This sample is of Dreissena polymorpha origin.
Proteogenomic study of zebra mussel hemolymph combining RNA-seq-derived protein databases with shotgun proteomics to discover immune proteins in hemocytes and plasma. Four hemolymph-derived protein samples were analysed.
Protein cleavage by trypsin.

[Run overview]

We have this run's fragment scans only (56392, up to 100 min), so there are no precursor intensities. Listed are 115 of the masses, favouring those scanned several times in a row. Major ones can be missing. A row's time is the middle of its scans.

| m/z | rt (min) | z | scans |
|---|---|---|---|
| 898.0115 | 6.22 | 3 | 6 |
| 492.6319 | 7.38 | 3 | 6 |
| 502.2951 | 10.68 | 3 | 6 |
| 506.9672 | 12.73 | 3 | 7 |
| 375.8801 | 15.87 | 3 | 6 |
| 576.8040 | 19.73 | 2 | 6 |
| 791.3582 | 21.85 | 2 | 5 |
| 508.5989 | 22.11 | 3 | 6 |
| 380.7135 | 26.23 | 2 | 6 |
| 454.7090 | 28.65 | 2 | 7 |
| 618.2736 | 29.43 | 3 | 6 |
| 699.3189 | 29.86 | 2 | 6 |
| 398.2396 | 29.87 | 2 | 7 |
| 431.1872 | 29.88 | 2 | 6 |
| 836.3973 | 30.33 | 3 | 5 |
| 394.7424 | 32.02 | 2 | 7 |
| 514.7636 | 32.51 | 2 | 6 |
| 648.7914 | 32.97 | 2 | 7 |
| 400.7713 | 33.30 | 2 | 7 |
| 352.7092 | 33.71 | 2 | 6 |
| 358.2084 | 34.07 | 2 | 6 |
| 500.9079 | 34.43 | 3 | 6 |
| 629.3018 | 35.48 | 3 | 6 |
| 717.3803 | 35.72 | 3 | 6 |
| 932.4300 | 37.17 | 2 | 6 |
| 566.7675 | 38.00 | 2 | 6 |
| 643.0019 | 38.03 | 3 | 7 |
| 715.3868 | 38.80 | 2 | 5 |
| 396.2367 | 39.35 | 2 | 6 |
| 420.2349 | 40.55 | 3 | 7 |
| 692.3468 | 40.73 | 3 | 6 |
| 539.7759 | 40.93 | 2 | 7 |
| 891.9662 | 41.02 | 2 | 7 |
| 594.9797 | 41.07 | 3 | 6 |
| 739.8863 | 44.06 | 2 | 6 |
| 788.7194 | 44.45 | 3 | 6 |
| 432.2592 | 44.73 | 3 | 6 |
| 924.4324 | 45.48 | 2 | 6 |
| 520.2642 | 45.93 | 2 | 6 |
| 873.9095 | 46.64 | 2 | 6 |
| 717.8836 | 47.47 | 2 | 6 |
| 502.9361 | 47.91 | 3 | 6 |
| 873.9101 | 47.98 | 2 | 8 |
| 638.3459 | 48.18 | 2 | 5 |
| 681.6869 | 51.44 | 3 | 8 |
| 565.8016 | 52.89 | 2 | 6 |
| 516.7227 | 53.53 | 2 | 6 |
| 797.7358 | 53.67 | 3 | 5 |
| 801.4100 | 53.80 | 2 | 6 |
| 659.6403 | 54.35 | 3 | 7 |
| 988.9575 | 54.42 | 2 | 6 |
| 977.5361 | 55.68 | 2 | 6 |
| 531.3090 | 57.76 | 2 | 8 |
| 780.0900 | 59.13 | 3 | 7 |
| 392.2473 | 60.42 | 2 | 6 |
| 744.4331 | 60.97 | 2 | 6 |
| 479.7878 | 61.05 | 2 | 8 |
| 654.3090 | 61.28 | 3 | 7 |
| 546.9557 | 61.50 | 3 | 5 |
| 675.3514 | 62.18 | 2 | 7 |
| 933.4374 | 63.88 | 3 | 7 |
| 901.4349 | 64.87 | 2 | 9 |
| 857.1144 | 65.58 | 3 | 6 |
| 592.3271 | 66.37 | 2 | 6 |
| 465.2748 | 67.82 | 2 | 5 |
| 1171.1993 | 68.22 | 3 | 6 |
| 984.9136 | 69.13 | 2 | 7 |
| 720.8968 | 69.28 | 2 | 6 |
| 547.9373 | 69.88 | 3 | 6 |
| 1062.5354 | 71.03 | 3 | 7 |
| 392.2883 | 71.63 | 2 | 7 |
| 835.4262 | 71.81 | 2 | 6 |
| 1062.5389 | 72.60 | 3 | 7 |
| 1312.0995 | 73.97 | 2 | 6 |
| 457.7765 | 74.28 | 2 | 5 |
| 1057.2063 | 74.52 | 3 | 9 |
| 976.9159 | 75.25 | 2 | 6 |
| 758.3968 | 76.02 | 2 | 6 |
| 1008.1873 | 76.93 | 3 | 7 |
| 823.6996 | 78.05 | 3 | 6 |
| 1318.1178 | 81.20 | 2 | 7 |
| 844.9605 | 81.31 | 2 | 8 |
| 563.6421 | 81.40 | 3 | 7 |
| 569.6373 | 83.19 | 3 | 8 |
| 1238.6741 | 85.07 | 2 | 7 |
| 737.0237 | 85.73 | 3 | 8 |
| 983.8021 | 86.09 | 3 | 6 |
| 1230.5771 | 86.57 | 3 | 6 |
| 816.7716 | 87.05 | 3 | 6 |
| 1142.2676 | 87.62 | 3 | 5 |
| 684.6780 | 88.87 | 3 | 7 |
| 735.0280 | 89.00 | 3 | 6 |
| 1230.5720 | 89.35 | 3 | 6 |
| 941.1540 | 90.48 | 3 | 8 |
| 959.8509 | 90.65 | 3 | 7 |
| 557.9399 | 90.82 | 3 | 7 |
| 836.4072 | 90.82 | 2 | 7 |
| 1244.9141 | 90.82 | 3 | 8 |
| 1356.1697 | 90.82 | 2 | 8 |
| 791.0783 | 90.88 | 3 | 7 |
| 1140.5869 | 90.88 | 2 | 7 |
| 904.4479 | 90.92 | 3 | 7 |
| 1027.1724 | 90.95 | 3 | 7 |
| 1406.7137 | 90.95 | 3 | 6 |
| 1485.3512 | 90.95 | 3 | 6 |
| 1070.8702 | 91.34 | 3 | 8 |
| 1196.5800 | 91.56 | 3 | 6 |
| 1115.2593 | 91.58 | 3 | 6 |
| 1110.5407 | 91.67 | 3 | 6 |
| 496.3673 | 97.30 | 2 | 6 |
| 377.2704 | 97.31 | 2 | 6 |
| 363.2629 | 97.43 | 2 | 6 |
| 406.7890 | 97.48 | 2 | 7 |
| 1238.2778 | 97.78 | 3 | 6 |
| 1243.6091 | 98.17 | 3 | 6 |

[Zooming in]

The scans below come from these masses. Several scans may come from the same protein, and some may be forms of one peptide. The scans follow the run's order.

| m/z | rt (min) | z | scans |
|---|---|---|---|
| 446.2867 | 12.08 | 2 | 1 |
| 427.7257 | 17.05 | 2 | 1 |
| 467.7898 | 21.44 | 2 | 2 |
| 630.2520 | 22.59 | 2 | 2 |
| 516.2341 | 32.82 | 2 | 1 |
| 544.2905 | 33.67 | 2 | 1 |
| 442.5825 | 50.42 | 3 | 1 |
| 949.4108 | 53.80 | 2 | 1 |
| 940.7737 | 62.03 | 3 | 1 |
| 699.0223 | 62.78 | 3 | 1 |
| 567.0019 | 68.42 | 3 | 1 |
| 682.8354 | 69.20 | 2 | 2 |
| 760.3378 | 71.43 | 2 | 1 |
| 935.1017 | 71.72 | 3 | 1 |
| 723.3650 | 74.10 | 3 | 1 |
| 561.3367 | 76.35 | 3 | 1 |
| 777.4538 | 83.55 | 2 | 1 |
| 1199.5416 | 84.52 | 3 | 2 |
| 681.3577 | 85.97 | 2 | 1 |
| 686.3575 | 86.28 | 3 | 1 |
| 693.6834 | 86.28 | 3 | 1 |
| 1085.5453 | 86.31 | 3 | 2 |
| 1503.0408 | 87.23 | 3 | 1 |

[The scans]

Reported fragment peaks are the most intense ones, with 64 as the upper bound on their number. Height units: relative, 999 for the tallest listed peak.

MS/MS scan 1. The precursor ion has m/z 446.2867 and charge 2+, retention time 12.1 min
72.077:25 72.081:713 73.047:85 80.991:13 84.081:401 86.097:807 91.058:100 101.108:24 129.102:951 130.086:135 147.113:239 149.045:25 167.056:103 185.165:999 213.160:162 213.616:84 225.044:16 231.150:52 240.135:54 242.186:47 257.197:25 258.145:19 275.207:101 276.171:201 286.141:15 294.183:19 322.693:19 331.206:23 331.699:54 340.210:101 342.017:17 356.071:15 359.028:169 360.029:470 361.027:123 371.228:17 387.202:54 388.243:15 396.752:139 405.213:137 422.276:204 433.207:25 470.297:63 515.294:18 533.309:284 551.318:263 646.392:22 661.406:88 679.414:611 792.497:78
Candidate: VIKEFKK [0.95]
Protein: Calponin-homology (CH) domain-containing protein (DPMN_006175, A0A9D4RUM4)
Labelled peaks: 72.081 is V immonium | 84.081 is K-NH3 immonium | 86.097 is L/I immonium | 101.108 is K immonium | 129.102 is y1-H2O | 130.086 is y1-NH3 | 147.113 is y1 | 185.165 is a2 | 213.160 is b2 | 240.135 is int(KE-H2O) | 242.186 is int(IK) | 257.197 is y2-H2O | 258.145 is int(KE) | 275.207 is y2 | 276.171 is int(FK) | 331.206 is y5-H2O++ | 331.699 is y5-NH3++ | 340.210 is y5++ | 371.228 is int(IKE) | 387.202 is int(KEF-H2O) | 388.243 is y6-NH3++ | 396.752 is y6++ | 405.213 is int(KEF) | 422.276 is y3 | 470.297 is b4 | 533.309 is y4-H2O | 551.318 is y4 | 661.406 is y5-H2O | 679.414 is y5 | 792.497 is y6

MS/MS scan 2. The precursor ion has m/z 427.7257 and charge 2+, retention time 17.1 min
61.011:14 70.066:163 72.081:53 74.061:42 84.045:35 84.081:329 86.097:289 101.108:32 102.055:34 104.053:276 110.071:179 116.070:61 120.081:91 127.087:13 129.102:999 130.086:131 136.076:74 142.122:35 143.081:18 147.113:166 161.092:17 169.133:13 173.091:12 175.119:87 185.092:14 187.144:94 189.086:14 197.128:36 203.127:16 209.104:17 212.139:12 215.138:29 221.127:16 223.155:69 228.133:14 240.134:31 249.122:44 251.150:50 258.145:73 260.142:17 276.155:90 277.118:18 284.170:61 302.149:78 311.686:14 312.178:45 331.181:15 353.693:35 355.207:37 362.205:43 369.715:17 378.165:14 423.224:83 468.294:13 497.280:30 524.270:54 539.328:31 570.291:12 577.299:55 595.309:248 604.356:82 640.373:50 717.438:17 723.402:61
Candidate: MKATFEK [0.99]
Protein: Calponin-homology (CH) domain-containing protein (DPMN_006175, A0A9D4RUM4)
Labelled peaks: 74.061 is T immonium | 84.045 is E-H2O immonium | 84.081 is K-NH3 immonium | 101.108 is K immonium | 102.055 is E immonium | 104.053 is M immonium | 120.081 is F immonium | 129.102 is y1-H2O | 130.086 is y1-NH3 | 147.113 is y1 | 258.145 is y2-H2O | 260.142 is b2 | 276.155 is y2 | 331.181 is b3 | 353.693 is y6-NH3++ | 362.205 is y6++ | 378.165 is int(TFE) | 423.224 is y3 | 524.270 is y4 | 577.299 is y5-H2O | 595.309 is y5 | 723.402 is y6

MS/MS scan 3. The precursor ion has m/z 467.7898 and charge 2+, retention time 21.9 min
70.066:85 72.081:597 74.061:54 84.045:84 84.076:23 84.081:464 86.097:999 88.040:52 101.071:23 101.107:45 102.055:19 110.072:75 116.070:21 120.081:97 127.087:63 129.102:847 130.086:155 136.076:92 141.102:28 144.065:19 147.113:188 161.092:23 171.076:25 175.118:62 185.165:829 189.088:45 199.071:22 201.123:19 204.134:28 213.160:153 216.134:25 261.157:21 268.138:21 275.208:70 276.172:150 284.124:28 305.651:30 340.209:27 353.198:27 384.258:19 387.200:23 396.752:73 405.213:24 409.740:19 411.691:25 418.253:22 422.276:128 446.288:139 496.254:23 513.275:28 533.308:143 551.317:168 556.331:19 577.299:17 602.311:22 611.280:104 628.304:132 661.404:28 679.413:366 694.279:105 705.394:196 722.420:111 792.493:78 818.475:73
Compared with scan 1, this peptide measures about 43.01 Da heavier. Recurring here: scan 1's y1, y2, y3, y4, y5, y5++, y6 and y6++.
Candidate: (+43.01)-VIKEFKK [0.80]; or VIK(+43.01)EFKK [0.05]
Protein: Calponin-homology (CH) domain-containing protein (DPMN_006175, A0A9D4RUM4)
Labelled peaks (first sequence): 72.081 is V immonium | 84.045 is E-H2O immonium | 84.081 is K-NH3 immonium | 86.097 is L/I immonium | 101.107 is K immonium | 102.055 is E immonium | 120.081 is F immonium | 129.102 is y1-H2O | 130.086 is y1-NH3 | 147.113 is y1 | 275.208 is y2 | 276.172 is int(FK) | 340.209 is y5++ | 384.258 is b3 | 387.200 is int(KEF-H2O) | 396.752 is y6++ | 405.213 is int(KEF) | 422.276 is y3 | 533.308 is y4-H2O | 551.317 is y4 | 661.404 is y5-H2O | 679.413 is y5 | 792.493 is y6

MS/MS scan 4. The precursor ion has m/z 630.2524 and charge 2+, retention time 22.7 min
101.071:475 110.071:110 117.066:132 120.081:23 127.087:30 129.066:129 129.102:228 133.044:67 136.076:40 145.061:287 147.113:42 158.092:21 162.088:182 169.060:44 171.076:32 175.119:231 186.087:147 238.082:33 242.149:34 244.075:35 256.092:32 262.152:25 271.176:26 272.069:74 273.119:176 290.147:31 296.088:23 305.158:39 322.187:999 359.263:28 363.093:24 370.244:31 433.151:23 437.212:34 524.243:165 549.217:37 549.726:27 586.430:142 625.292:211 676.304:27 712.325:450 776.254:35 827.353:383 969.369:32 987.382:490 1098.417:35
Candidate: SGQC(+57.02)DSTSDFR [0.99]
Protein: Uncharacterized protein (DPMN_014660, A0A9D4NA31)
Labelled peaks: 101.071 is Q immonium | 117.066 is a2 | 120.081 is F immonium | 133.044 is C(cam) immonium | 145.061 is b2 | 158.092 is y1-NH3 | 175.119 is y1 | 186.087 is int(GQ) | 256.092 is b3-NH3 | 273.119 is b3 | 305.158 is y2-NH3 | 322.187 is y2 | 433.151 is b4 | 437.212 is y3 | 524.243 is y4 | 549.217 is y9-H2O++ | 625.292 is y5 | 712.325 is y6 | 827.353 is y7 | 969.369 is y8-H2O | 987.382 is y8 | 1098.417 is y9-NH3

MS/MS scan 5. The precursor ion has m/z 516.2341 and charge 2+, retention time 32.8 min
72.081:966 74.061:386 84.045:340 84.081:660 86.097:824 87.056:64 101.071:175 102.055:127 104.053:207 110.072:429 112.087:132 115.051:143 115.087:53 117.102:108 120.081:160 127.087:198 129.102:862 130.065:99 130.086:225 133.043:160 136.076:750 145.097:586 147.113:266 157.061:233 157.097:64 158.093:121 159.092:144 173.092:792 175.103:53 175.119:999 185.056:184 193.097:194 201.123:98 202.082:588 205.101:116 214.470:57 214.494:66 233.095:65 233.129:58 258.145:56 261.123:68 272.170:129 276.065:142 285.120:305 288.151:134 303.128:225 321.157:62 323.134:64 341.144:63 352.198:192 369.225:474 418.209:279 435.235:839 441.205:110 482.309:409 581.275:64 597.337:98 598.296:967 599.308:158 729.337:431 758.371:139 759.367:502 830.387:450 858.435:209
Candidate: SNTMYPYR [0.99]
Protein: Uncharacterized protein (DPMN_014660, A0A9D4NA31)
Labelled peaks: 74.061 is T immonium | 87.056 is N immonium | 104.053 is M immonium | 112.087 is R-NH3 immonium | 136.076 is Y immonium | 158.093 is y1-NH3 | 175.119 is y1 | 185.056 is b2-NH3 | 202.082 is b2 | 285.120 is b3-H2O | 303.128 is b3 | 321.157 is y2-NH3 | 418.209 is y3-NH3 | 435.235 is y3 | 581.275 is y4-NH3 | 598.296 is y4 | 729.337 is y5 | 830.387 is y6

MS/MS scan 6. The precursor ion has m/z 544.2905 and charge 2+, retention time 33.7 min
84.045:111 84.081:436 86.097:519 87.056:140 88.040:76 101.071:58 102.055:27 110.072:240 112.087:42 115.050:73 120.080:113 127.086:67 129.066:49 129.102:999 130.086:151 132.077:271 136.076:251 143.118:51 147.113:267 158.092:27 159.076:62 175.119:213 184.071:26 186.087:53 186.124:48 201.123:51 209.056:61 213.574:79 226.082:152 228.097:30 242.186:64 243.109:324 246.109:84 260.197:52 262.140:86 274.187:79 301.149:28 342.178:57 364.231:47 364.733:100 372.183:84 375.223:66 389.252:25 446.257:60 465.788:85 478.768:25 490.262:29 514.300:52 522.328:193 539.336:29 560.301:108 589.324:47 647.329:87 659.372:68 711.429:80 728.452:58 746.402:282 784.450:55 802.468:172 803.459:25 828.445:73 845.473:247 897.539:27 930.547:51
Candidate: NQVSVNALDK [0.99]
Protein: Osteoclast-stimulating factor 1 (DPMN_112579, A0A9D4KGK6)
Labelled peaks: 84.045 is Q-NH3 immonium | 84.081 is K-NH3 immonium | 86.097 is L/I immonium | 87.056 is a1 | 88.040 is D immonium | 101.071 is Q immonium | 129.102 is y1-H2O | 130.086 is y1-NH3 | 147.113 is y1 | 226.082 is b2-NH3 | 243.109 is b2 | 262.140 is y2 | 301.149 is int(SVN) | 342.178 is b3 | 375.223 is y3 | 446.257 is y4 | 560.301 is y5 | 659.372 is y6 | 746.402 is y7 | 828.445 is y8-NH3 | 845.473 is y8

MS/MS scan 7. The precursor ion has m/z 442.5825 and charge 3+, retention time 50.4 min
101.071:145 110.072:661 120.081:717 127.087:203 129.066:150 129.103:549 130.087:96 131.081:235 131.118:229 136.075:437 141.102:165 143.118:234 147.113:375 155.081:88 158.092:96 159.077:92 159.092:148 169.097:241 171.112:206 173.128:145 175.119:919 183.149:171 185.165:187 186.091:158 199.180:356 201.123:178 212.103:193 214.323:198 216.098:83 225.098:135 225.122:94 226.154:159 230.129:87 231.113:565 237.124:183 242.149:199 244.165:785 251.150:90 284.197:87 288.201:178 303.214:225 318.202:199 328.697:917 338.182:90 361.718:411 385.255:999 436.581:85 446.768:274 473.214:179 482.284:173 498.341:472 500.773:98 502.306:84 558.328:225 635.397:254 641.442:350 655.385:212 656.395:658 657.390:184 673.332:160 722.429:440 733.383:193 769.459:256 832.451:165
Candidate: QFSAGISHLPLR [0.99]
Protein: Bifunctional purine biosynthesis protein ATIC (DPMN_079400, A0A9D4BQ13)
Labelled peaks: 101.071 is a1 | 110.072 is H immonium | 120.081 is F immonium | 158.092 is y1-NH3 | 175.119 is y1 | 216.098 is int(SAG) | 242.149 is int(AGI) | 288.201 is y2 | 318.202 is y5++ | 338.182 is int(ISH) | 361.718 is y6++ | 385.255 is y3 | 436.581 is precursor-H2O+++ | 446.768 is y8++ | 473.214 is b5-H2O | 482.284 is y9++ | 498.341 is y4 | 635.397 is y5 | 673.332 is b7-H2O | 722.429 is y6

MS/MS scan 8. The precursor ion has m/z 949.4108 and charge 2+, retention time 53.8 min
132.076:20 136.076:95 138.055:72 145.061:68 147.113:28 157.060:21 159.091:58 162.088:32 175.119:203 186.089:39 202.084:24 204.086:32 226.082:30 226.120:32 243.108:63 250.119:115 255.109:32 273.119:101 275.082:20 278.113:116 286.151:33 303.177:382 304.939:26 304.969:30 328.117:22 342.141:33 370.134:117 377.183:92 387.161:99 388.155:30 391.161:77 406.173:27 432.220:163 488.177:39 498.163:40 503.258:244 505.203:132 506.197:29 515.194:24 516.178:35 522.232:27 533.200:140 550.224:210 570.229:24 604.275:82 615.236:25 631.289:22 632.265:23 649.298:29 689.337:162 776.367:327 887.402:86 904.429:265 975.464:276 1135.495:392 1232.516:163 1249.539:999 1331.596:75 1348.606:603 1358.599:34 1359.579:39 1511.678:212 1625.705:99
Candidate: SGQNYVNC(+57.02)AQSWAEQR [0.90]
Protein: Uncharacterized protein (DPMN_014660, A0A9D4NA31)
Labelled peaks: 136.076 is Y immonium | 145.061 is b2 | 159.091 is W immonium | 175.119 is y1 | 186.089 is int(GQ) | 243.108 is int(QN) | 250.119 is int(NY-CO) | 255.109 is b3-H2O | 273.119 is b3 | 275.082 is int(NC(+57.02)) | 278.113 is int(NY) | 286.151 is y2-NH3 | 303.177 is y2 | 370.134 is b4-NH3 | 377.183 is int(NYV) | 387.161 is b4 | 406.173 is int(QNY) | 432.220 is y3 | 503.258 is y4 | 522.232 is a5 | 533.200 is b5-NH3 | 550.224 is b5 | 631.289 is b6-H2O | 632.265 is b6-NH3 | 649.298 is b6 | 689.337 is y5 | 776.367 is y6 | 887.402 is y7-NH3 | 904.429 is y7 | 975.464 is y8 | 1135.495 is y9 | 1232.516 is y10-NH3 | 1249.539 is y10 | 1348.606 is y11 | 1511.678 is y12 | 1625.705 is y13

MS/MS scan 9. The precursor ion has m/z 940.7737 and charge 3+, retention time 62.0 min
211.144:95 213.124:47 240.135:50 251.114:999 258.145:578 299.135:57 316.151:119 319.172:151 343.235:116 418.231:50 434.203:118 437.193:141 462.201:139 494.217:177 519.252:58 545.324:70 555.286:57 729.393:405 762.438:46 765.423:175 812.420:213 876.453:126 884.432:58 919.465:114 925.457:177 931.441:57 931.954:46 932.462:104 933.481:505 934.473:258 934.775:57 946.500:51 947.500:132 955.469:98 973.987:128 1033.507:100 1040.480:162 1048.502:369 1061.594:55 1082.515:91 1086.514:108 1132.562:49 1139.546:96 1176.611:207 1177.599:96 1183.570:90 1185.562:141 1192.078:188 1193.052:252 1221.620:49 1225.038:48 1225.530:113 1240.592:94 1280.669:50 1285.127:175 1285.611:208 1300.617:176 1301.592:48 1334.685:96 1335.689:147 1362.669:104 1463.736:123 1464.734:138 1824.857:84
Candidate: SGLIPSNYVEENM(+15.99)ETVDC(+57.02)PLHEAAK selected as M+1 [0.80]; or SGLIPSN(+0.98)YVEENM(+15.99)ETVDC(+57.02)PLHEAAK [0.05]
Protein: Osteoclast-stimulating factor 1 (DPMN_112579, A0A9D4KGK6)
Labelled peaks (first sequence): 240.135 is b3-H2O | 258.145 is b3 | 418.231 is y4 | 555.286 is y5 | 765.423 is y7 | 925.457 is y8 | 934.775 is precursor-NH3+++ | 1040.480 is y9 | 1139.546 is y10 | 1225.038 is y21++ | 1225.530 is y21++ isotope | 1240.592 is y11 | 1285.611 is b12-H2O | 1301.592 is b23++

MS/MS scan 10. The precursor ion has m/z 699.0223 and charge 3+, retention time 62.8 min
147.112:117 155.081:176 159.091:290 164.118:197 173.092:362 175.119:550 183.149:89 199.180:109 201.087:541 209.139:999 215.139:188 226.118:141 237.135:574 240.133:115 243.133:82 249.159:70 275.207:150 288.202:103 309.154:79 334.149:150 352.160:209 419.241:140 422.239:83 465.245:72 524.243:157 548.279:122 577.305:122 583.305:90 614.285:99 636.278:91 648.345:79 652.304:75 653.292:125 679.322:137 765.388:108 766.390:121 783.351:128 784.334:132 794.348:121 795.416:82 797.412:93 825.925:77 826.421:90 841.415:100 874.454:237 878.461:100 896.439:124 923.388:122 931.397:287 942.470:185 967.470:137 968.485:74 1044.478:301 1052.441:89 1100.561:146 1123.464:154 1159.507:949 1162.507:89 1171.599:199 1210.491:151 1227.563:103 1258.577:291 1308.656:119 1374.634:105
Candidate: AEFPGATLHASTFEDFVKK [0.99]
Protein: Uncharacterized protein (DPMN_014660, A0A9D4NA31)
Labelled peaks: 147.112 is y1 | 173.092 is a2 | 201.087 is b2 | 275.207 is y2 | 583.305 is y16+++ | 797.412 is y14++ | 825.925 is y15++ | 826.421 is y15++ isotope | 874.454 is y16++ | 1100.561 is y9 | 1171.599 is y10 | 1308.656 is y11
Likely interfering peptide: DSNLALFGSDTEK (2+), giving 636.278 is y6 | 783.351 is y7 | 896.439 is y8 | 967.470 is y9

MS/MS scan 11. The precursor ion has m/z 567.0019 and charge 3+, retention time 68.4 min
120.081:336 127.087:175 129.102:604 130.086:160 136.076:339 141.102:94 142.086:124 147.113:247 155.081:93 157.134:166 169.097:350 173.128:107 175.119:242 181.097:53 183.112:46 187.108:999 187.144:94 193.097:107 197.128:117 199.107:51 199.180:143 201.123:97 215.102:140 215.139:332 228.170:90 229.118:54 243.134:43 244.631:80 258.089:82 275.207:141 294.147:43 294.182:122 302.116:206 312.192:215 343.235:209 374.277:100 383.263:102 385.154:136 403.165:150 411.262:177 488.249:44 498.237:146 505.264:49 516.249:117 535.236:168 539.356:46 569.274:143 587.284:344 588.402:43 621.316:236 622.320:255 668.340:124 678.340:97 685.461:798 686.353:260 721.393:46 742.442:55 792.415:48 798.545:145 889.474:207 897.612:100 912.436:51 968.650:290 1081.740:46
Candidate: DVPGM(+15.99)TIAVIPTLVKK selected as M+1 [0.90]; or DVP(+15.99)GMTIAVIPTLVKK selected as M+1 [0.10]
Protein: Uncharacterized protein (DPMN_014660, A0A9D4NA31)
Labelled peaks (first sequence): 129.102 is y1-H2O | 130.086 is y1-NH3 | 147.113 is y1 | 187.108 is a2 | 215.102 is b2 | 275.207 is y2 | 294.147 is b3-H2O | 294.182 is int(IPT-H2O) | 302.116 is int(PGM(+15.99)) | 312.192 is int(IPT) | 343.235 is y6++ | 374.277 is y3 | 403.165 is int(PGM(+15.99)T) | 411.262 is int(VIPT) | 516.249 is int(PGM(+15.99)TI) | 539.356 is int(PTLVK) | 587.284 is int(PGM(+15.99)TIA) | 588.402 is y5 | 685.461 is y6 | 742.442 is y14++ | 798.545 is y7 | 897.612 is y8 | 968.650 is y9 | 1081.740 is y10

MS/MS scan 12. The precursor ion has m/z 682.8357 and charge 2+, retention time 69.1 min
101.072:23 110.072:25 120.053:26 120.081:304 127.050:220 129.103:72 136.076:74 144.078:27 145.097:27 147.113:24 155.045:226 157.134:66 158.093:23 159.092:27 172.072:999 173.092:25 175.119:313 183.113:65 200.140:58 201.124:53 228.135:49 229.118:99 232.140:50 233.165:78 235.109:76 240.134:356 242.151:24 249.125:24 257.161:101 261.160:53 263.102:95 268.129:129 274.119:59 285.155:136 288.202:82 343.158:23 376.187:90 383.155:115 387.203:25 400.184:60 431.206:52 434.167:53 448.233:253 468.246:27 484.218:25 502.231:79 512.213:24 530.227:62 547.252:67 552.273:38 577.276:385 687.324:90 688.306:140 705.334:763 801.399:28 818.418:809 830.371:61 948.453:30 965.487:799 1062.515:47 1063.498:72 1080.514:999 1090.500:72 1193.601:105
Candidate: GNIDFLQEC(+57.02)LR [0.99]
Protein: Osteoclast-stimulating factor 1 (DPMN_112579, A0A9D4KGK6)
Labelled peaks: 101.072 is Q immonium | 120.081 is F immonium | 144.078 is a2 | 155.045 is b2-NH3 | 158.093 is y1-NH3 | 172.072 is b2 | 175.119 is y1 | 200.140 is int(NI-CO) | 201.124 is int(ID-CO) | 228.135 is int(NI) | 229.118 is int(ID) | 233.165 is int(FL-CO) | 235.109 is int(DF-CO) | 242.151 is int(LQ) | 257.161 is a3 | 261.160 is int(FL) | 263.102 is int(DF) | 268.129 is b3-NH3 | 274.119 is int(C(+57.02)L) | 285.155 is b3 | 288.202 is y2 | 343.158 is int(NID) | 376.187 is int(IDF) | 383.155 is b4-NH3 | 400.184 is b4 | 431.206 is y3-NH3 | 448.233 is y3 | 530.227 is b5-NH3 | 547.252 is b5 | 577.276 is y4 | 687.324 is y5-H2O | 688.306 is y5-NH3 | 705.334 is y5 | 801.399 is y6-NH3 | 818.418 is y6 | 948.453 is y7-NH3 | 965.487 is y7 | 1080.514 is y8 | 1193.601 is y9

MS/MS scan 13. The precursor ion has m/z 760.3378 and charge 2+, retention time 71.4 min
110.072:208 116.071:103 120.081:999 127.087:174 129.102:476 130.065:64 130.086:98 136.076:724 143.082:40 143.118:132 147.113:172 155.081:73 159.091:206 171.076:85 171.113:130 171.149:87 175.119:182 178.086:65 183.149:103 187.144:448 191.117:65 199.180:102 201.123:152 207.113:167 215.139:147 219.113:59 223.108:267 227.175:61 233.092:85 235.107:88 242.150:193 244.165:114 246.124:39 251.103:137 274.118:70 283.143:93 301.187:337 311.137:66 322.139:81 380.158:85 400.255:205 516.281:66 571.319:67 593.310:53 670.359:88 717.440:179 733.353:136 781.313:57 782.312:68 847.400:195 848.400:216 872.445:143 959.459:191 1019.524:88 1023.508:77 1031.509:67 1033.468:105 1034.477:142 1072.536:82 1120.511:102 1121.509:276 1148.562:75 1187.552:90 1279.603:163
Candidate: YSFSWNSMDVGPK selected as M+2 [0.85]
Protein: alpha-L-fucosidase (DPMN_150076, A0A9D4J5Y6)
Labelled peaks: 120.081 is F immonium | 127.087 is int(GP-CO) | 129.102 is y1-H2O | 130.086 is y1-NH3 | 136.076 is Y immonium | 147.113 is y1 | 155.081 is int(GP) | 159.091 is W immonium | 207.113 is int(SF-CO) | 223.108 is a2 | 233.092 is b2-H2O | 235.107 is int(SF) | 244.165 is y2 | 246.124 is int(SW-CO) | 251.103 is b2 | 274.118 is int(SW) | 301.187 is y3 | 322.139 is int(SFS) | 380.158 is b3-H2O | 400.255 is y4 | 733.353 is y7 | 847.400 is y8 | 848.400 is y8 isotope | 1033.468 is y9 | 1034.477 is y9 isotope | 1120.511 is y10 | 1121.509 is y10 isotope

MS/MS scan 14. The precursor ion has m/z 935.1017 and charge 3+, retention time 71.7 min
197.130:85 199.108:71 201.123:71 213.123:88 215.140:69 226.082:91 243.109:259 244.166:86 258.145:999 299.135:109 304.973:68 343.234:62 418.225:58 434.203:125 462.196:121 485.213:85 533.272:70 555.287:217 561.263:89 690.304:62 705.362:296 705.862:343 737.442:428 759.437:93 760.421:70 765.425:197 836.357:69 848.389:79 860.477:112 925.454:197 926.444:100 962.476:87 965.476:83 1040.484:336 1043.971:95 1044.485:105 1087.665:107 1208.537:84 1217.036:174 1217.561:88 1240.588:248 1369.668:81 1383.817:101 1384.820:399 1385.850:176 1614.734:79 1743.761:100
Candidate: SGLIPSNYVEENMETVDC(+57.02)PLHEAAK [0.90]
Protein: Osteoclast-stimulating factor 1 (DPMN_112579, A0A9D4KGK6)
Labelled peaks: 201.123 is y2-NH3 | 258.145 is b3 | 299.135 is int(PSN) | 418.225 is y4 | 462.196 is int(PSNY) | 555.287 is y5 | 561.263 is int(PSNYV) | 690.304 is int(PSNYVE) | 765.425 is y7 | 925.454 is y8 | 1040.484 is y9 | 1208.537 is y21-NH3++ | 1217.036 is y21++ | 1240.588 is y11 | 1614.734 is y14 | 1743.761 is y15

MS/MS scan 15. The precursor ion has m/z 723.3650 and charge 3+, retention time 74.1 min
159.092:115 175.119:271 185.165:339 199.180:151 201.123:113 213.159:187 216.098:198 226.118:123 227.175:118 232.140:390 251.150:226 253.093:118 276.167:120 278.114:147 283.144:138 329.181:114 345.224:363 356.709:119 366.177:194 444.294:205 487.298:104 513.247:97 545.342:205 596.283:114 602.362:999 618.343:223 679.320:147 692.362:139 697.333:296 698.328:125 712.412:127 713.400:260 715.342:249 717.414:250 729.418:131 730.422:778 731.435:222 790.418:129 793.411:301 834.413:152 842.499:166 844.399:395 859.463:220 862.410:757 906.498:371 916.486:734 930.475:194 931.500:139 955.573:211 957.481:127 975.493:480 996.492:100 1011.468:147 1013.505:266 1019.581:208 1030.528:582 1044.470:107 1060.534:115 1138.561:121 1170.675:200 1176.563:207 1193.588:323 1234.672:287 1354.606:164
Candidate: IHDFTTFLYNGEQGTVLGR [0.99]
Protein: Sodium/potassium-transporting ATPase subunit beta (DPMN_140854, A0A9D4G8I1)
Labelled peaks: 175.119 is y1 | 185.165 is int(VL-CO) | 201.123 is int(TV) | 213.159 is int(VL) | 232.140 is y2 | 251.150 is b2 | 253.093 is int(HD) | 278.114 is int(YN) | 345.224 is y3 | 356.709 is y7-H2O++ | 366.177 is b3 | 444.294 is y4 | 513.247 is b4 | 545.342 is y5 | 596.283 is b5-H2O | 602.362 is y6 | 697.333 is b6-H2O | 712.412 is y7-H2O | 713.400 is y7-NH3 | 715.342 is b6 | 730.422 is y7 | 834.413 is a7 | 844.399 is b7-H2O | 859.463 is y8 | 862.410 is b7 | 916.486 is y9 | 957.481 is b8-H2O | 975.493 is b8 | 1013.505 is y10-NH3 | 1030.528 is y10 | 1138.561 is b9 | 1176.563 is y11-NH3 | 1193.588 is y11

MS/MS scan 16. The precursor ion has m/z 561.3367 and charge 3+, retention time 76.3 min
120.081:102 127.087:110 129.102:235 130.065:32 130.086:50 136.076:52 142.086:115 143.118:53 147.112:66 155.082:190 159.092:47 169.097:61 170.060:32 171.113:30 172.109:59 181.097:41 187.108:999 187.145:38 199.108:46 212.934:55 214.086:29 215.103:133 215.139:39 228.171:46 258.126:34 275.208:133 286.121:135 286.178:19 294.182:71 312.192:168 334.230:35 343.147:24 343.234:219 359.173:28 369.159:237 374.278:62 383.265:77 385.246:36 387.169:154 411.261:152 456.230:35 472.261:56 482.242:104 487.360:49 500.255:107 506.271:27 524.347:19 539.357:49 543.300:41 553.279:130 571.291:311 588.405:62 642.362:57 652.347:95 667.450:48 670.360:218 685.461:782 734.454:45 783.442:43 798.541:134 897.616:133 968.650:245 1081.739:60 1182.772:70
Candidate: DVPGMTIAVIPTLVKK [0.99]
Protein: Uncharacterized protein (DPMN_014660, A0A9D4NA31)
Labelled peaks: 127.087 is int(PG-CO) | 129.102 is y1-H2O | 130.086 is y1-NH3 | 143.118 is int(AV-CO) | 147.112 is y1 | 155.082 is int(PG) | 171.113 is int(AV) | 181.097 is int(PT-H2O) | 187.108 is a2 | 187.145 is int(TI-CO) | 199.108 is int(PT) | 215.103 is b2 | 215.139 is int(TI) | 228.171 is int(VK) | 275.208 is y2 | 286.121 is int(PGM) | 286.178 is int(TIA) | 294.182 is int(IPT-H2O) | 312.192 is int(IPT) | 334.230 is y6-H2O++ | 343.234 is y6++ | 374.278 is y3 | 385.246 is int(TIAV) | 387.169 is int(PGMT) | 411.261 is int(VIPT) | 487.360 is y4 | 500.255 is int(PGMTI) | 539.357 is int(PTLVK) | 571.291 is int(PGMTIA) | 588.405 is y5 | 667.450 is y6-H2O | 685.461 is y6 | 734.454 is y14++ | 798.541 is y7 | 897.616 is y8 | 968.650 is y9 | 1081.739 is y10 | 1182.772 is y11

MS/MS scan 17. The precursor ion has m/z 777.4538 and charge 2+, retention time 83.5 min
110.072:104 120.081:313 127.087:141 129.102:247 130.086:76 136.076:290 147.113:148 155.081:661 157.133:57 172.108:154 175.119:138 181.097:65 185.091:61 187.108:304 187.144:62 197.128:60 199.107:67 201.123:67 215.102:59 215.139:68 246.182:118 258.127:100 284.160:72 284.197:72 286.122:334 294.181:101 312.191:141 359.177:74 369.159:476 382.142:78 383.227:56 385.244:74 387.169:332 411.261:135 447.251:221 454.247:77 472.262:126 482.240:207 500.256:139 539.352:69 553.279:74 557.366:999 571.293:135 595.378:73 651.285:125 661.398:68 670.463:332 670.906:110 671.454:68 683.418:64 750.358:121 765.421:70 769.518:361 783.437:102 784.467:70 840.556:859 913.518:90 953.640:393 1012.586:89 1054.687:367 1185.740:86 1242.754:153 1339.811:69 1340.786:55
Relative to scan 16, this peptide measures about 128.10 Da lighter. Recurring here: that scan's b2 and y1. Moved by the same mass: that scan's y3 to 246.182 (y2 here), y6 to 557.366 (y5 here), y8 to 769.518 (y7 here), y9 to 840.556 (y8 here), y10 to 953.640 (y9 here).
Candidate: DVPGMTIAVIPTLVK [0.99]
Protein: Uncharacterized protein (DPMN_014660, A0A9D4NA31)
Labelled peaks: 127.087 is int(PG-CO) | 129.102 is y1-H2O | 130.086 is y1-NH3 | 147.113 is y1 | 155.081 is int(PG) | 181.097 is int(PT-H2O) | 187.108 is a2 | 187.144 is int(TI-CO) | 197.128 is int(VP) | 199.107 is int(PT) | 215.102 is b2 | 215.139 is int(TI) | 246.182 is y2 | 284.160 is a3 | 284.197 is int(IAV) | 286.122 is int(PGM) | 294.181 is int(IPT-H2O) | 312.191 is int(IPT) | 385.244 is int(TIAV) | 387.169 is int(PGMT) | 411.261 is int(VIPT) | 500.256 is int(PGMTI) | 539.352 is y5-H2O | 557.366 is y5 | 571.293 is int(PGMTIA) | 661.398 is y13-H2O++ | 769.518 is y7 | 840.556 is y8 | 953.640 is y9 | 1054.687 is y10 | 1242.754 is y12 | 1339.811 is y13

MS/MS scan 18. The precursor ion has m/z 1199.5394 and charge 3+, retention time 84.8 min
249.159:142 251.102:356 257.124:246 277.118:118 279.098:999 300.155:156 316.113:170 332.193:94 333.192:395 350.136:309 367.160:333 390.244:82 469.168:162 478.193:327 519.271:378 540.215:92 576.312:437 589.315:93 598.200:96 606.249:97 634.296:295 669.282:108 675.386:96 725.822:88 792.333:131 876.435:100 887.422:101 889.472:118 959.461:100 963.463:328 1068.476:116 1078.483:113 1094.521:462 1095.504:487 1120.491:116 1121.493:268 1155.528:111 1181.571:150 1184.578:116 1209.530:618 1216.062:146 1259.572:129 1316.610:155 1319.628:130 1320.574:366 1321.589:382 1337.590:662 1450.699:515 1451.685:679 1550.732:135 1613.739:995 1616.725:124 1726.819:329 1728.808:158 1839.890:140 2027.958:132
Candidate: YDAQQNDELSFEEGELLYIQDMSNKDWWK selected as M+2 [0.85]; or YDAQQN(+0.98)DELSFEEGELLYIQDMSNKDWWK selected as M+1 [0.10]
Protein: Osteoclast-stimulating factor 1 (DPMN_112579, A0A9D4KGK6)
Labelled peaks (first sequence): 251.102 is a2 | 257.124 is int(QQ) | 277.118 is int(FE) | 279.098 is b2 | 300.155 is int(GEL) | 316.113 is int(EEG) | 333.192 is y2 | 350.136 is b3 | 478.193 is b4 | 519.271 is y3 | 606.249 is b5 | 634.296 is y4 | 876.435 is y6 | 963.463 is y7 | 1094.521 is y8 | 1209.530 is y9 | 1216.062 is y19++ | 1259.572 is y20++ | 1320.574 is y10-NH3 | 1321.589 is y10-NH3 isotope | 1337.590 is y10 | 1613.739 is y12 | 1726.819 is y13 | 1839.890 is y14

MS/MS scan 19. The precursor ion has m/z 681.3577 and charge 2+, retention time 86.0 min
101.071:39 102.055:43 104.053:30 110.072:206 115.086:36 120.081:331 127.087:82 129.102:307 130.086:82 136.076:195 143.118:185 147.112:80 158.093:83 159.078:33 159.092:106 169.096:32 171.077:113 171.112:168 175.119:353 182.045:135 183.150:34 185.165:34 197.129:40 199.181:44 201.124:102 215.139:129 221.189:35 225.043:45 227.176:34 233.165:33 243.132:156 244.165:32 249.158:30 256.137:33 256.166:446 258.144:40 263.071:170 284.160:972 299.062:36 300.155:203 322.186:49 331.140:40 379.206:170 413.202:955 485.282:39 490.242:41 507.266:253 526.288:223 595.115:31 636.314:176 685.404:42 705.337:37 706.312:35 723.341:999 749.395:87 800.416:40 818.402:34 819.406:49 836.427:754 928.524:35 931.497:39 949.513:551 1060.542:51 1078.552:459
Candidate: (+42.01)-AGLELLSEQGFR [0.99]
Protein: Exosome complex component RRP41 (DPMN_170704, A0A9D4DZ33)
Labelled peaks: 101.071 is Q immonium | 102.055 is E immonium | 120.081 is F immonium | 143.118 is int(GL-CO) | 158.093 is y1-NH3 | 171.077 is b2 | 171.112 is int(GL) | 175.119 is y1 | 199.181 is int(LL-CO) | 201.124 is int(LS) | 215.139 is int(LE-CO) | 227.176 is int(LL) | 243.132 is int(LE) | 256.166 is a3 | 284.160 is b3 | 300.155 is int(GLE) | 322.186 is y2 | 379.206 is y3 | 413.202 is b4 | 490.242 is y4-NH3 | 507.266 is y4 | 526.288 is b5 | 636.314 is y5 | 705.337 is y6-H2O | 706.312 is y6-NH3 | 723.341 is y6 | 819.406 is y7-NH3 | 836.427 is y7 | 931.497 is y8-H2O | 949.513 is y8 | 1060.542 is y9-H2O | 1078.552 is y9

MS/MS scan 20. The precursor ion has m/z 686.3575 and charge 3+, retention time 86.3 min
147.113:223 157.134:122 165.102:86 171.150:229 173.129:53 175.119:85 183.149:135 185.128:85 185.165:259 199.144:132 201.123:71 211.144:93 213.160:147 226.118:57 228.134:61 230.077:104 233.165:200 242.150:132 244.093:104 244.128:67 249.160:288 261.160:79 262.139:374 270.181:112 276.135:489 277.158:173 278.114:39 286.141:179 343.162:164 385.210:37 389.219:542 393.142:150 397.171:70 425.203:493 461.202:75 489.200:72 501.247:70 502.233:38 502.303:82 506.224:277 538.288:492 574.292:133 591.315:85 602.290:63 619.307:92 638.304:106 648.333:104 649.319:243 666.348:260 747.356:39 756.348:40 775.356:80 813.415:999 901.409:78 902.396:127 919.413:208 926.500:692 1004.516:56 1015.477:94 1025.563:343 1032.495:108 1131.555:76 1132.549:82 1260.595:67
Candidate: LYNDLQDGLVIFQLYDK [0.99]
Protein: Calponin-homology (CH) domain-containing protein (DPMN_006175, A0A9D4RUM4)
Labelled peaks: 147.113 is y1 | 185.165 is int(LV-CO) | 213.160 is int(LV) | 230.077 is int(ND) | 233.165 is int(IF-CO) | 242.150 is int(LQ) | 244.093 is int(QD) | 244.128 is y2-H2O | 249.160 is a2 | 261.160 is int(IF) | 262.139 is y2 | 270.181 is int(GLV) | 276.135 is int(FQ) | 277.158 is b2 | 278.114 is int(YN) | 286.141 is int(DGL) | 343.162 is int(NDL) | 385.210 is int(DGLV) | 389.219 is int(IFQ) | 393.142 is int(YND) | 425.203 is y3 | 489.200 is b4-NH3 | 502.303 is int(IFQL) | 506.224 is b4 | 538.288 is y4 | 591.315 is a5 | 602.290 is b5-NH3 | 619.307 is b5 | 648.333 is y5-H2O | 649.319 is y5-NH3 | 666.348 is y5 | 747.356 is b6 | 813.415 is y6 | 901.409 is b8-H2O | 902.396 is b8-NH3 | 919.413 is b8 | 926.500 is y7 | 1015.477 is b9-NH3 | 1025.563 is y8 | 1032.495 is b9 | 1131.555 is b10 | 1132.549 is b10 isotope

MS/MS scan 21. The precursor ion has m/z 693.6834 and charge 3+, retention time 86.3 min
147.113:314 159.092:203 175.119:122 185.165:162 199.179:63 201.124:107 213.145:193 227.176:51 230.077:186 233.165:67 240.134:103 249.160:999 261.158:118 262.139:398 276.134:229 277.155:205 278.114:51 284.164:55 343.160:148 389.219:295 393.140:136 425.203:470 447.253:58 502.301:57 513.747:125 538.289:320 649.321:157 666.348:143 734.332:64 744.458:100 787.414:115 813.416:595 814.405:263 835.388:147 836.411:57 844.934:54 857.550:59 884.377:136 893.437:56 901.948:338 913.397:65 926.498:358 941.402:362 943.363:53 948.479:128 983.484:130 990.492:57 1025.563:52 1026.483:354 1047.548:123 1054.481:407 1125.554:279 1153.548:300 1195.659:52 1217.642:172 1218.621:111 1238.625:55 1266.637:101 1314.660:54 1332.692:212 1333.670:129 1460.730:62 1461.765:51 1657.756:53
Against scan 20, the neutral mass is about 21.98 Da heavier. Shared peaks include scan 20's y1, y2, y3, y4, y5, y6, y7 and y8. Moved by the same mass: scan 20's b8 to 941.402, b9 to 1054.481, b10 to 1153.548.
Candidate: LYNDLQDGLVIFQLYDK with a sodium ion in place of a proton (+21.982 Da) (unlocalised) [0.90]
Protein: Calponin-homology (CH) domain-containing protein (DPMN_006175, A0A9D4RUM4)
Labelled peaks: 147.113 is y1 | 230.077 is int(ND) | 233.165 is int(IF-CO) | 249.160 is a2 | 261.158 is int(IF) | 262.139 is y2 | 276.134 is int(FQ) | 277.155 is b2 | 278.114 is int(YN) | 343.160 is int(NDL) | 389.219 is int(IFQ) | 393.140 is int(YND) | 425.203 is y3 | 502.301 is int(IFQL) | 538.289 is y4 | 649.321 is y5-NH3 | 666.348 is y5 | 787.414 is y13++ | 813.416 is y6 | 836.411 is y14-NH3++ | 844.934 is y14++ | 884.377 is b7 | 893.437 is y15-NH3++ | 901.948 is y15++ | 913.397 is a8 | 926.498 is y7 | 941.402 is b8 | 983.484 is y16++ | 1025.563 is y8 | 1026.483 is a9 | 1054.481 is b9 | 1125.554 is a10 | 1153.548 is b10 | 1195.659 is y10 | 1266.637 is b11 | 1314.660 is y11-H2O | 1332.692 is y11 | 1460.730 is y12

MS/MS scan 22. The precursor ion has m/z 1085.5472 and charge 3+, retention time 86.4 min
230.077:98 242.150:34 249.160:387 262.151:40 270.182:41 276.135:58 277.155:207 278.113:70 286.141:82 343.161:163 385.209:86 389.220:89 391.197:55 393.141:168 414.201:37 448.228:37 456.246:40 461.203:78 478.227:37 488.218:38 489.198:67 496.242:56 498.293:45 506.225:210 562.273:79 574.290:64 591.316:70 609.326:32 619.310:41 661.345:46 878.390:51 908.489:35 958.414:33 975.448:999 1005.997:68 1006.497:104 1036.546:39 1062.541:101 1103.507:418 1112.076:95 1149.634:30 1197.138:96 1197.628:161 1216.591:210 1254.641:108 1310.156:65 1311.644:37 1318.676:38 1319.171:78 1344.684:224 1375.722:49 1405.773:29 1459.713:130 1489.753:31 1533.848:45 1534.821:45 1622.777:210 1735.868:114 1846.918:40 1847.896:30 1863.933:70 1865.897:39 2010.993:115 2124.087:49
Compared with scan 20, this peptide measures about 1197.57 Da heavier. The peaks in common include that scan's b2, b4 and b5. Moved by the same mass: scan 20's y1 to 1344.684 (y11 here), y2 to 1459.713 (y12 here), y3 to 1622.777 (y13 here), y4 to 1735.868 (y14 here), y5 to 1863.933 (y15 here).
Candidate: LYNDLQDGLVIFQLYDKIQPGC(+57.02)VNWSR [0.99]
Protein: Calponin-homology (CH) domain-containing protein (DPMN_006175, A0A9D4RUM4)
Labelled peaks: 230.077 is int(ND) | 242.150 is int(LQ) | 249.160 is a2 | 262.151 is y2 | 270.182 is int(GLV) | 276.135 is int(FQ) | 277.155 is b2 | 278.113 is int(YN) | 286.141 is int(DGL) | 343.161 is int(NDL) | 385.209 is int(DGLV) | 389.220 is int(IFQ) | 391.197 is b3 | 393.141 is int(YND) | 414.201 is int(LQDG) | 448.228 is y3 | 478.227 is a4 | 489.198 is b4-NH3 | 506.225 is b4 | 562.273 is y4 | 591.316 is a5 | 619.310 is b5 | 661.345 is y5 | 878.390 is y7 | 958.414 is y8-NH3 | 975.448 is y8 | 1005.997 is y16++ | 1006.497 is y16++ isotope | 1062.541 is y17++ | 1103.507 is y9 | 1112.076 is y18++ | 1197.138 is y20++ | 1216.591 is y10 | 1254.641 is y21++ | 1310.156 is y22-NH3++ | 1318.676 is y22++ | 1319.171 is y22++ isotope | 1344.684 is y11 | 1459.713 is y12 | 1489.753 is y25++ | 1622.777 is y13 | 1735.868 is y14 | 1863.933 is y15 | 2010.993 is y16 | 2124.087 is y17

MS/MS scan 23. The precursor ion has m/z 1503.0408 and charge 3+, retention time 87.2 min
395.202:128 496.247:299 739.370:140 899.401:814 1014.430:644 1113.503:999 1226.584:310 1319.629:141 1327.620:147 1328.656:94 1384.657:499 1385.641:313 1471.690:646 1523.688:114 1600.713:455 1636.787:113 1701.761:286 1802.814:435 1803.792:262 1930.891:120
Candidate: ASTYTPYVDHIAGFLQYYENELQTTESGTIVDC(+57.02)GSVTGYR selected as M+1 [0.80]; or ASTYTPYVDHIAGFLQYYEN(+0.98)ELQTTESGTIVDC(+57.02)GSVTGYR [0.05]
Protein: Sodium/potassium-transporting ATPase subunit beta (DPMN_140854, A0A9D4G8I1)
Labelled peaks (first sequence): 395.202 is y3 | 496.247 is y4 | 739.370 is y7 | 899.401 is y8 | 1014.430 is y9 | 1113.503 is y10 | 1226.584 is y11 | 1319.629 is b12 | 1327.620 is y12 | 1384.657 is y13 | 1471.690 is y14 | 1523.688 is b14 | 1600.713 is y15 | 1636.787 is b15 | 1701.761 is y16 | 1802.814 is y17 | 1803.792 is y32-NH3++ | 1930.891 is y18

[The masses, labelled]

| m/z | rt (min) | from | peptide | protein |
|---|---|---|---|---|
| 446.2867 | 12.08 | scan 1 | VIKEFKK | Calponin-homology (CH) domain-containing protein (A0A9D4RUM4) |
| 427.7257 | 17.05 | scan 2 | MKATFEK | Calponin-homology (CH) domain-containing protein (A0A9D4RUM4) |
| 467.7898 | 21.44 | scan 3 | (+43.01)-VIKEFKK (site uncertain) | Calponin-homology (CH) domain-containing protein (A0A9D4RUM4) |
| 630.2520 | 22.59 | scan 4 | SGQC(+57.02)DSTSDFR | Uncharacterized protein (A0A9D4NA31) |
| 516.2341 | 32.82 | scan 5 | SNTMYPYR | Uncharacterized protein (A0A9D4NA31) |
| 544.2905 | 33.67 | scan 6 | NQVSVNALDK | Osteoclast-stimulating factor 1 (A0A9D4KGK6) |
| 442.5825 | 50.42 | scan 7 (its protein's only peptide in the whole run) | QFSAGISHLPLR | Bifunctional purine biosynthesis protein ATIC (A0A9D4BQ13) (rests on one peptide) |
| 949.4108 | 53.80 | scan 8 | SGQNYVNC(+57.02)AQSWAEQR | Uncharacterized protein (A0A9D4NA31) |
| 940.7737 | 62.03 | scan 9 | SGLIPSNYVEENM(+15.99)ETVDC(+57.02)PLHEAAK selected as M+1 (uncertain) | Osteoclast-stimulating factor 1 (A0A9D4KGK6) |
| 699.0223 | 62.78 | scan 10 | AEFPGATLHASTFEDFVKK | Uncharacterized protein (A0A9D4NA31) |
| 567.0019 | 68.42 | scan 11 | DVPGM(+15.99)TIAVIPTLVKK selected as M+1 (site uncertain) | Uncharacterized protein (A0A9D4NA31) |
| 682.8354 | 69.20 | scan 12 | GNIDFLQEC(+57.02)LR | Osteoclast-stimulating factor 1 (A0A9D4KGK6) |
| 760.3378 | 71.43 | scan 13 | YSFSWNSMDVGPK selected as M+2 | alpha-L-fucosidase (A0A9D4J5Y6) |
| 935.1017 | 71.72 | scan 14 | SGLIPSNYVEENMETVDC(+57.02)PLHEAAK | Osteoclast-stimulating factor 1 (A0A9D4KGK6) |
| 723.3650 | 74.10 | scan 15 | IHDFTTFLYNGEQGTVLGR | Sodium/potassium-transporting ATPase subunit beta (A0A9D4G8I1) |
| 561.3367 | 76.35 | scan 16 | DVPGMTIAVIPTLVKK | Uncharacterized protein (A0A9D4NA31) |
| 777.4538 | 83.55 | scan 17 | DVPGMTIAVIPTLVK | Uncharacterized protein (A0A9D4NA31) |
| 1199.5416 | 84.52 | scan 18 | YDAQQNDELSFEEGELLYIQDMSNKDWWK selected as M+2 | Osteoclast-stimulating factor 1 (A0A9D4KGK6) |
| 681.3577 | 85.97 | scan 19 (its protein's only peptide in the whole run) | (+42.01)-AGLELLSEQGFR | Exosome complex component RRP41 (A0A9D4DZ33) (rests on one peptide) |
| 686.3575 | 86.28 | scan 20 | LYNDLQDGLVIFQLYDK | Calponin-homology (CH) domain-containing protein (A0A9D4RUM4) |
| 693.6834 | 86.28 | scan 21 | LYNDLQDGLVIFQLYDK plus a sodium ion in place of a proton (+21.982 Da), site not determined | Calponin-homology (CH) domain-containing protein (A0A9D4RUM4) |
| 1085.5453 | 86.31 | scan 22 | LYNDLQDGLVIFQLYDKIQPGC(+57.02)VNWSR | Calponin-homology (CH) domain-containing protein (A0A9D4RUM4) |
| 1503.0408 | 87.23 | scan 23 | ASTYTPYVDHIAGFLQYYENELQTTESGTIVDC(+57.02)GSVTGYR selected as M+1 (uncertain) | Sodium/potassium-transporting ATPase subunit beta (A0A9D4G8I1) |

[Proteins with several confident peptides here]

- Scans 1, 2, 3, 20, 21 and 22: 4 peptides of Calponin-homology (CH) domain-containing protein (DPMN_006175, A0A9D4RUM4). These scans cover residues 13-53 of its 58 residues.
- Scans 4, 5, 8, 10, 11, 16 and 17: 6 peptides of Uncharacterized protein (DPMN_014660, A0A9D4NA31). These scans cover residues 189-204, 301-319, 365-375, 412-427 and 524-531 of its 776 residues.
- Scans 6, 9, 12, 14 and 18: 4 peptides of Osteoclast-stimulating factor 1 (DPMN_112579, A0A9D4KGK6). These scans cover residues 28-56, 63-87 and 89-109 of its 156 residues.
- Scans 15 and 23: 2 peptides of Sodium/potassium-transporting ATPase subunit beta (DPMN_140854, A0A9D4G8I1). These scans cover residues 26-44 and 118-157 of its 319 residues.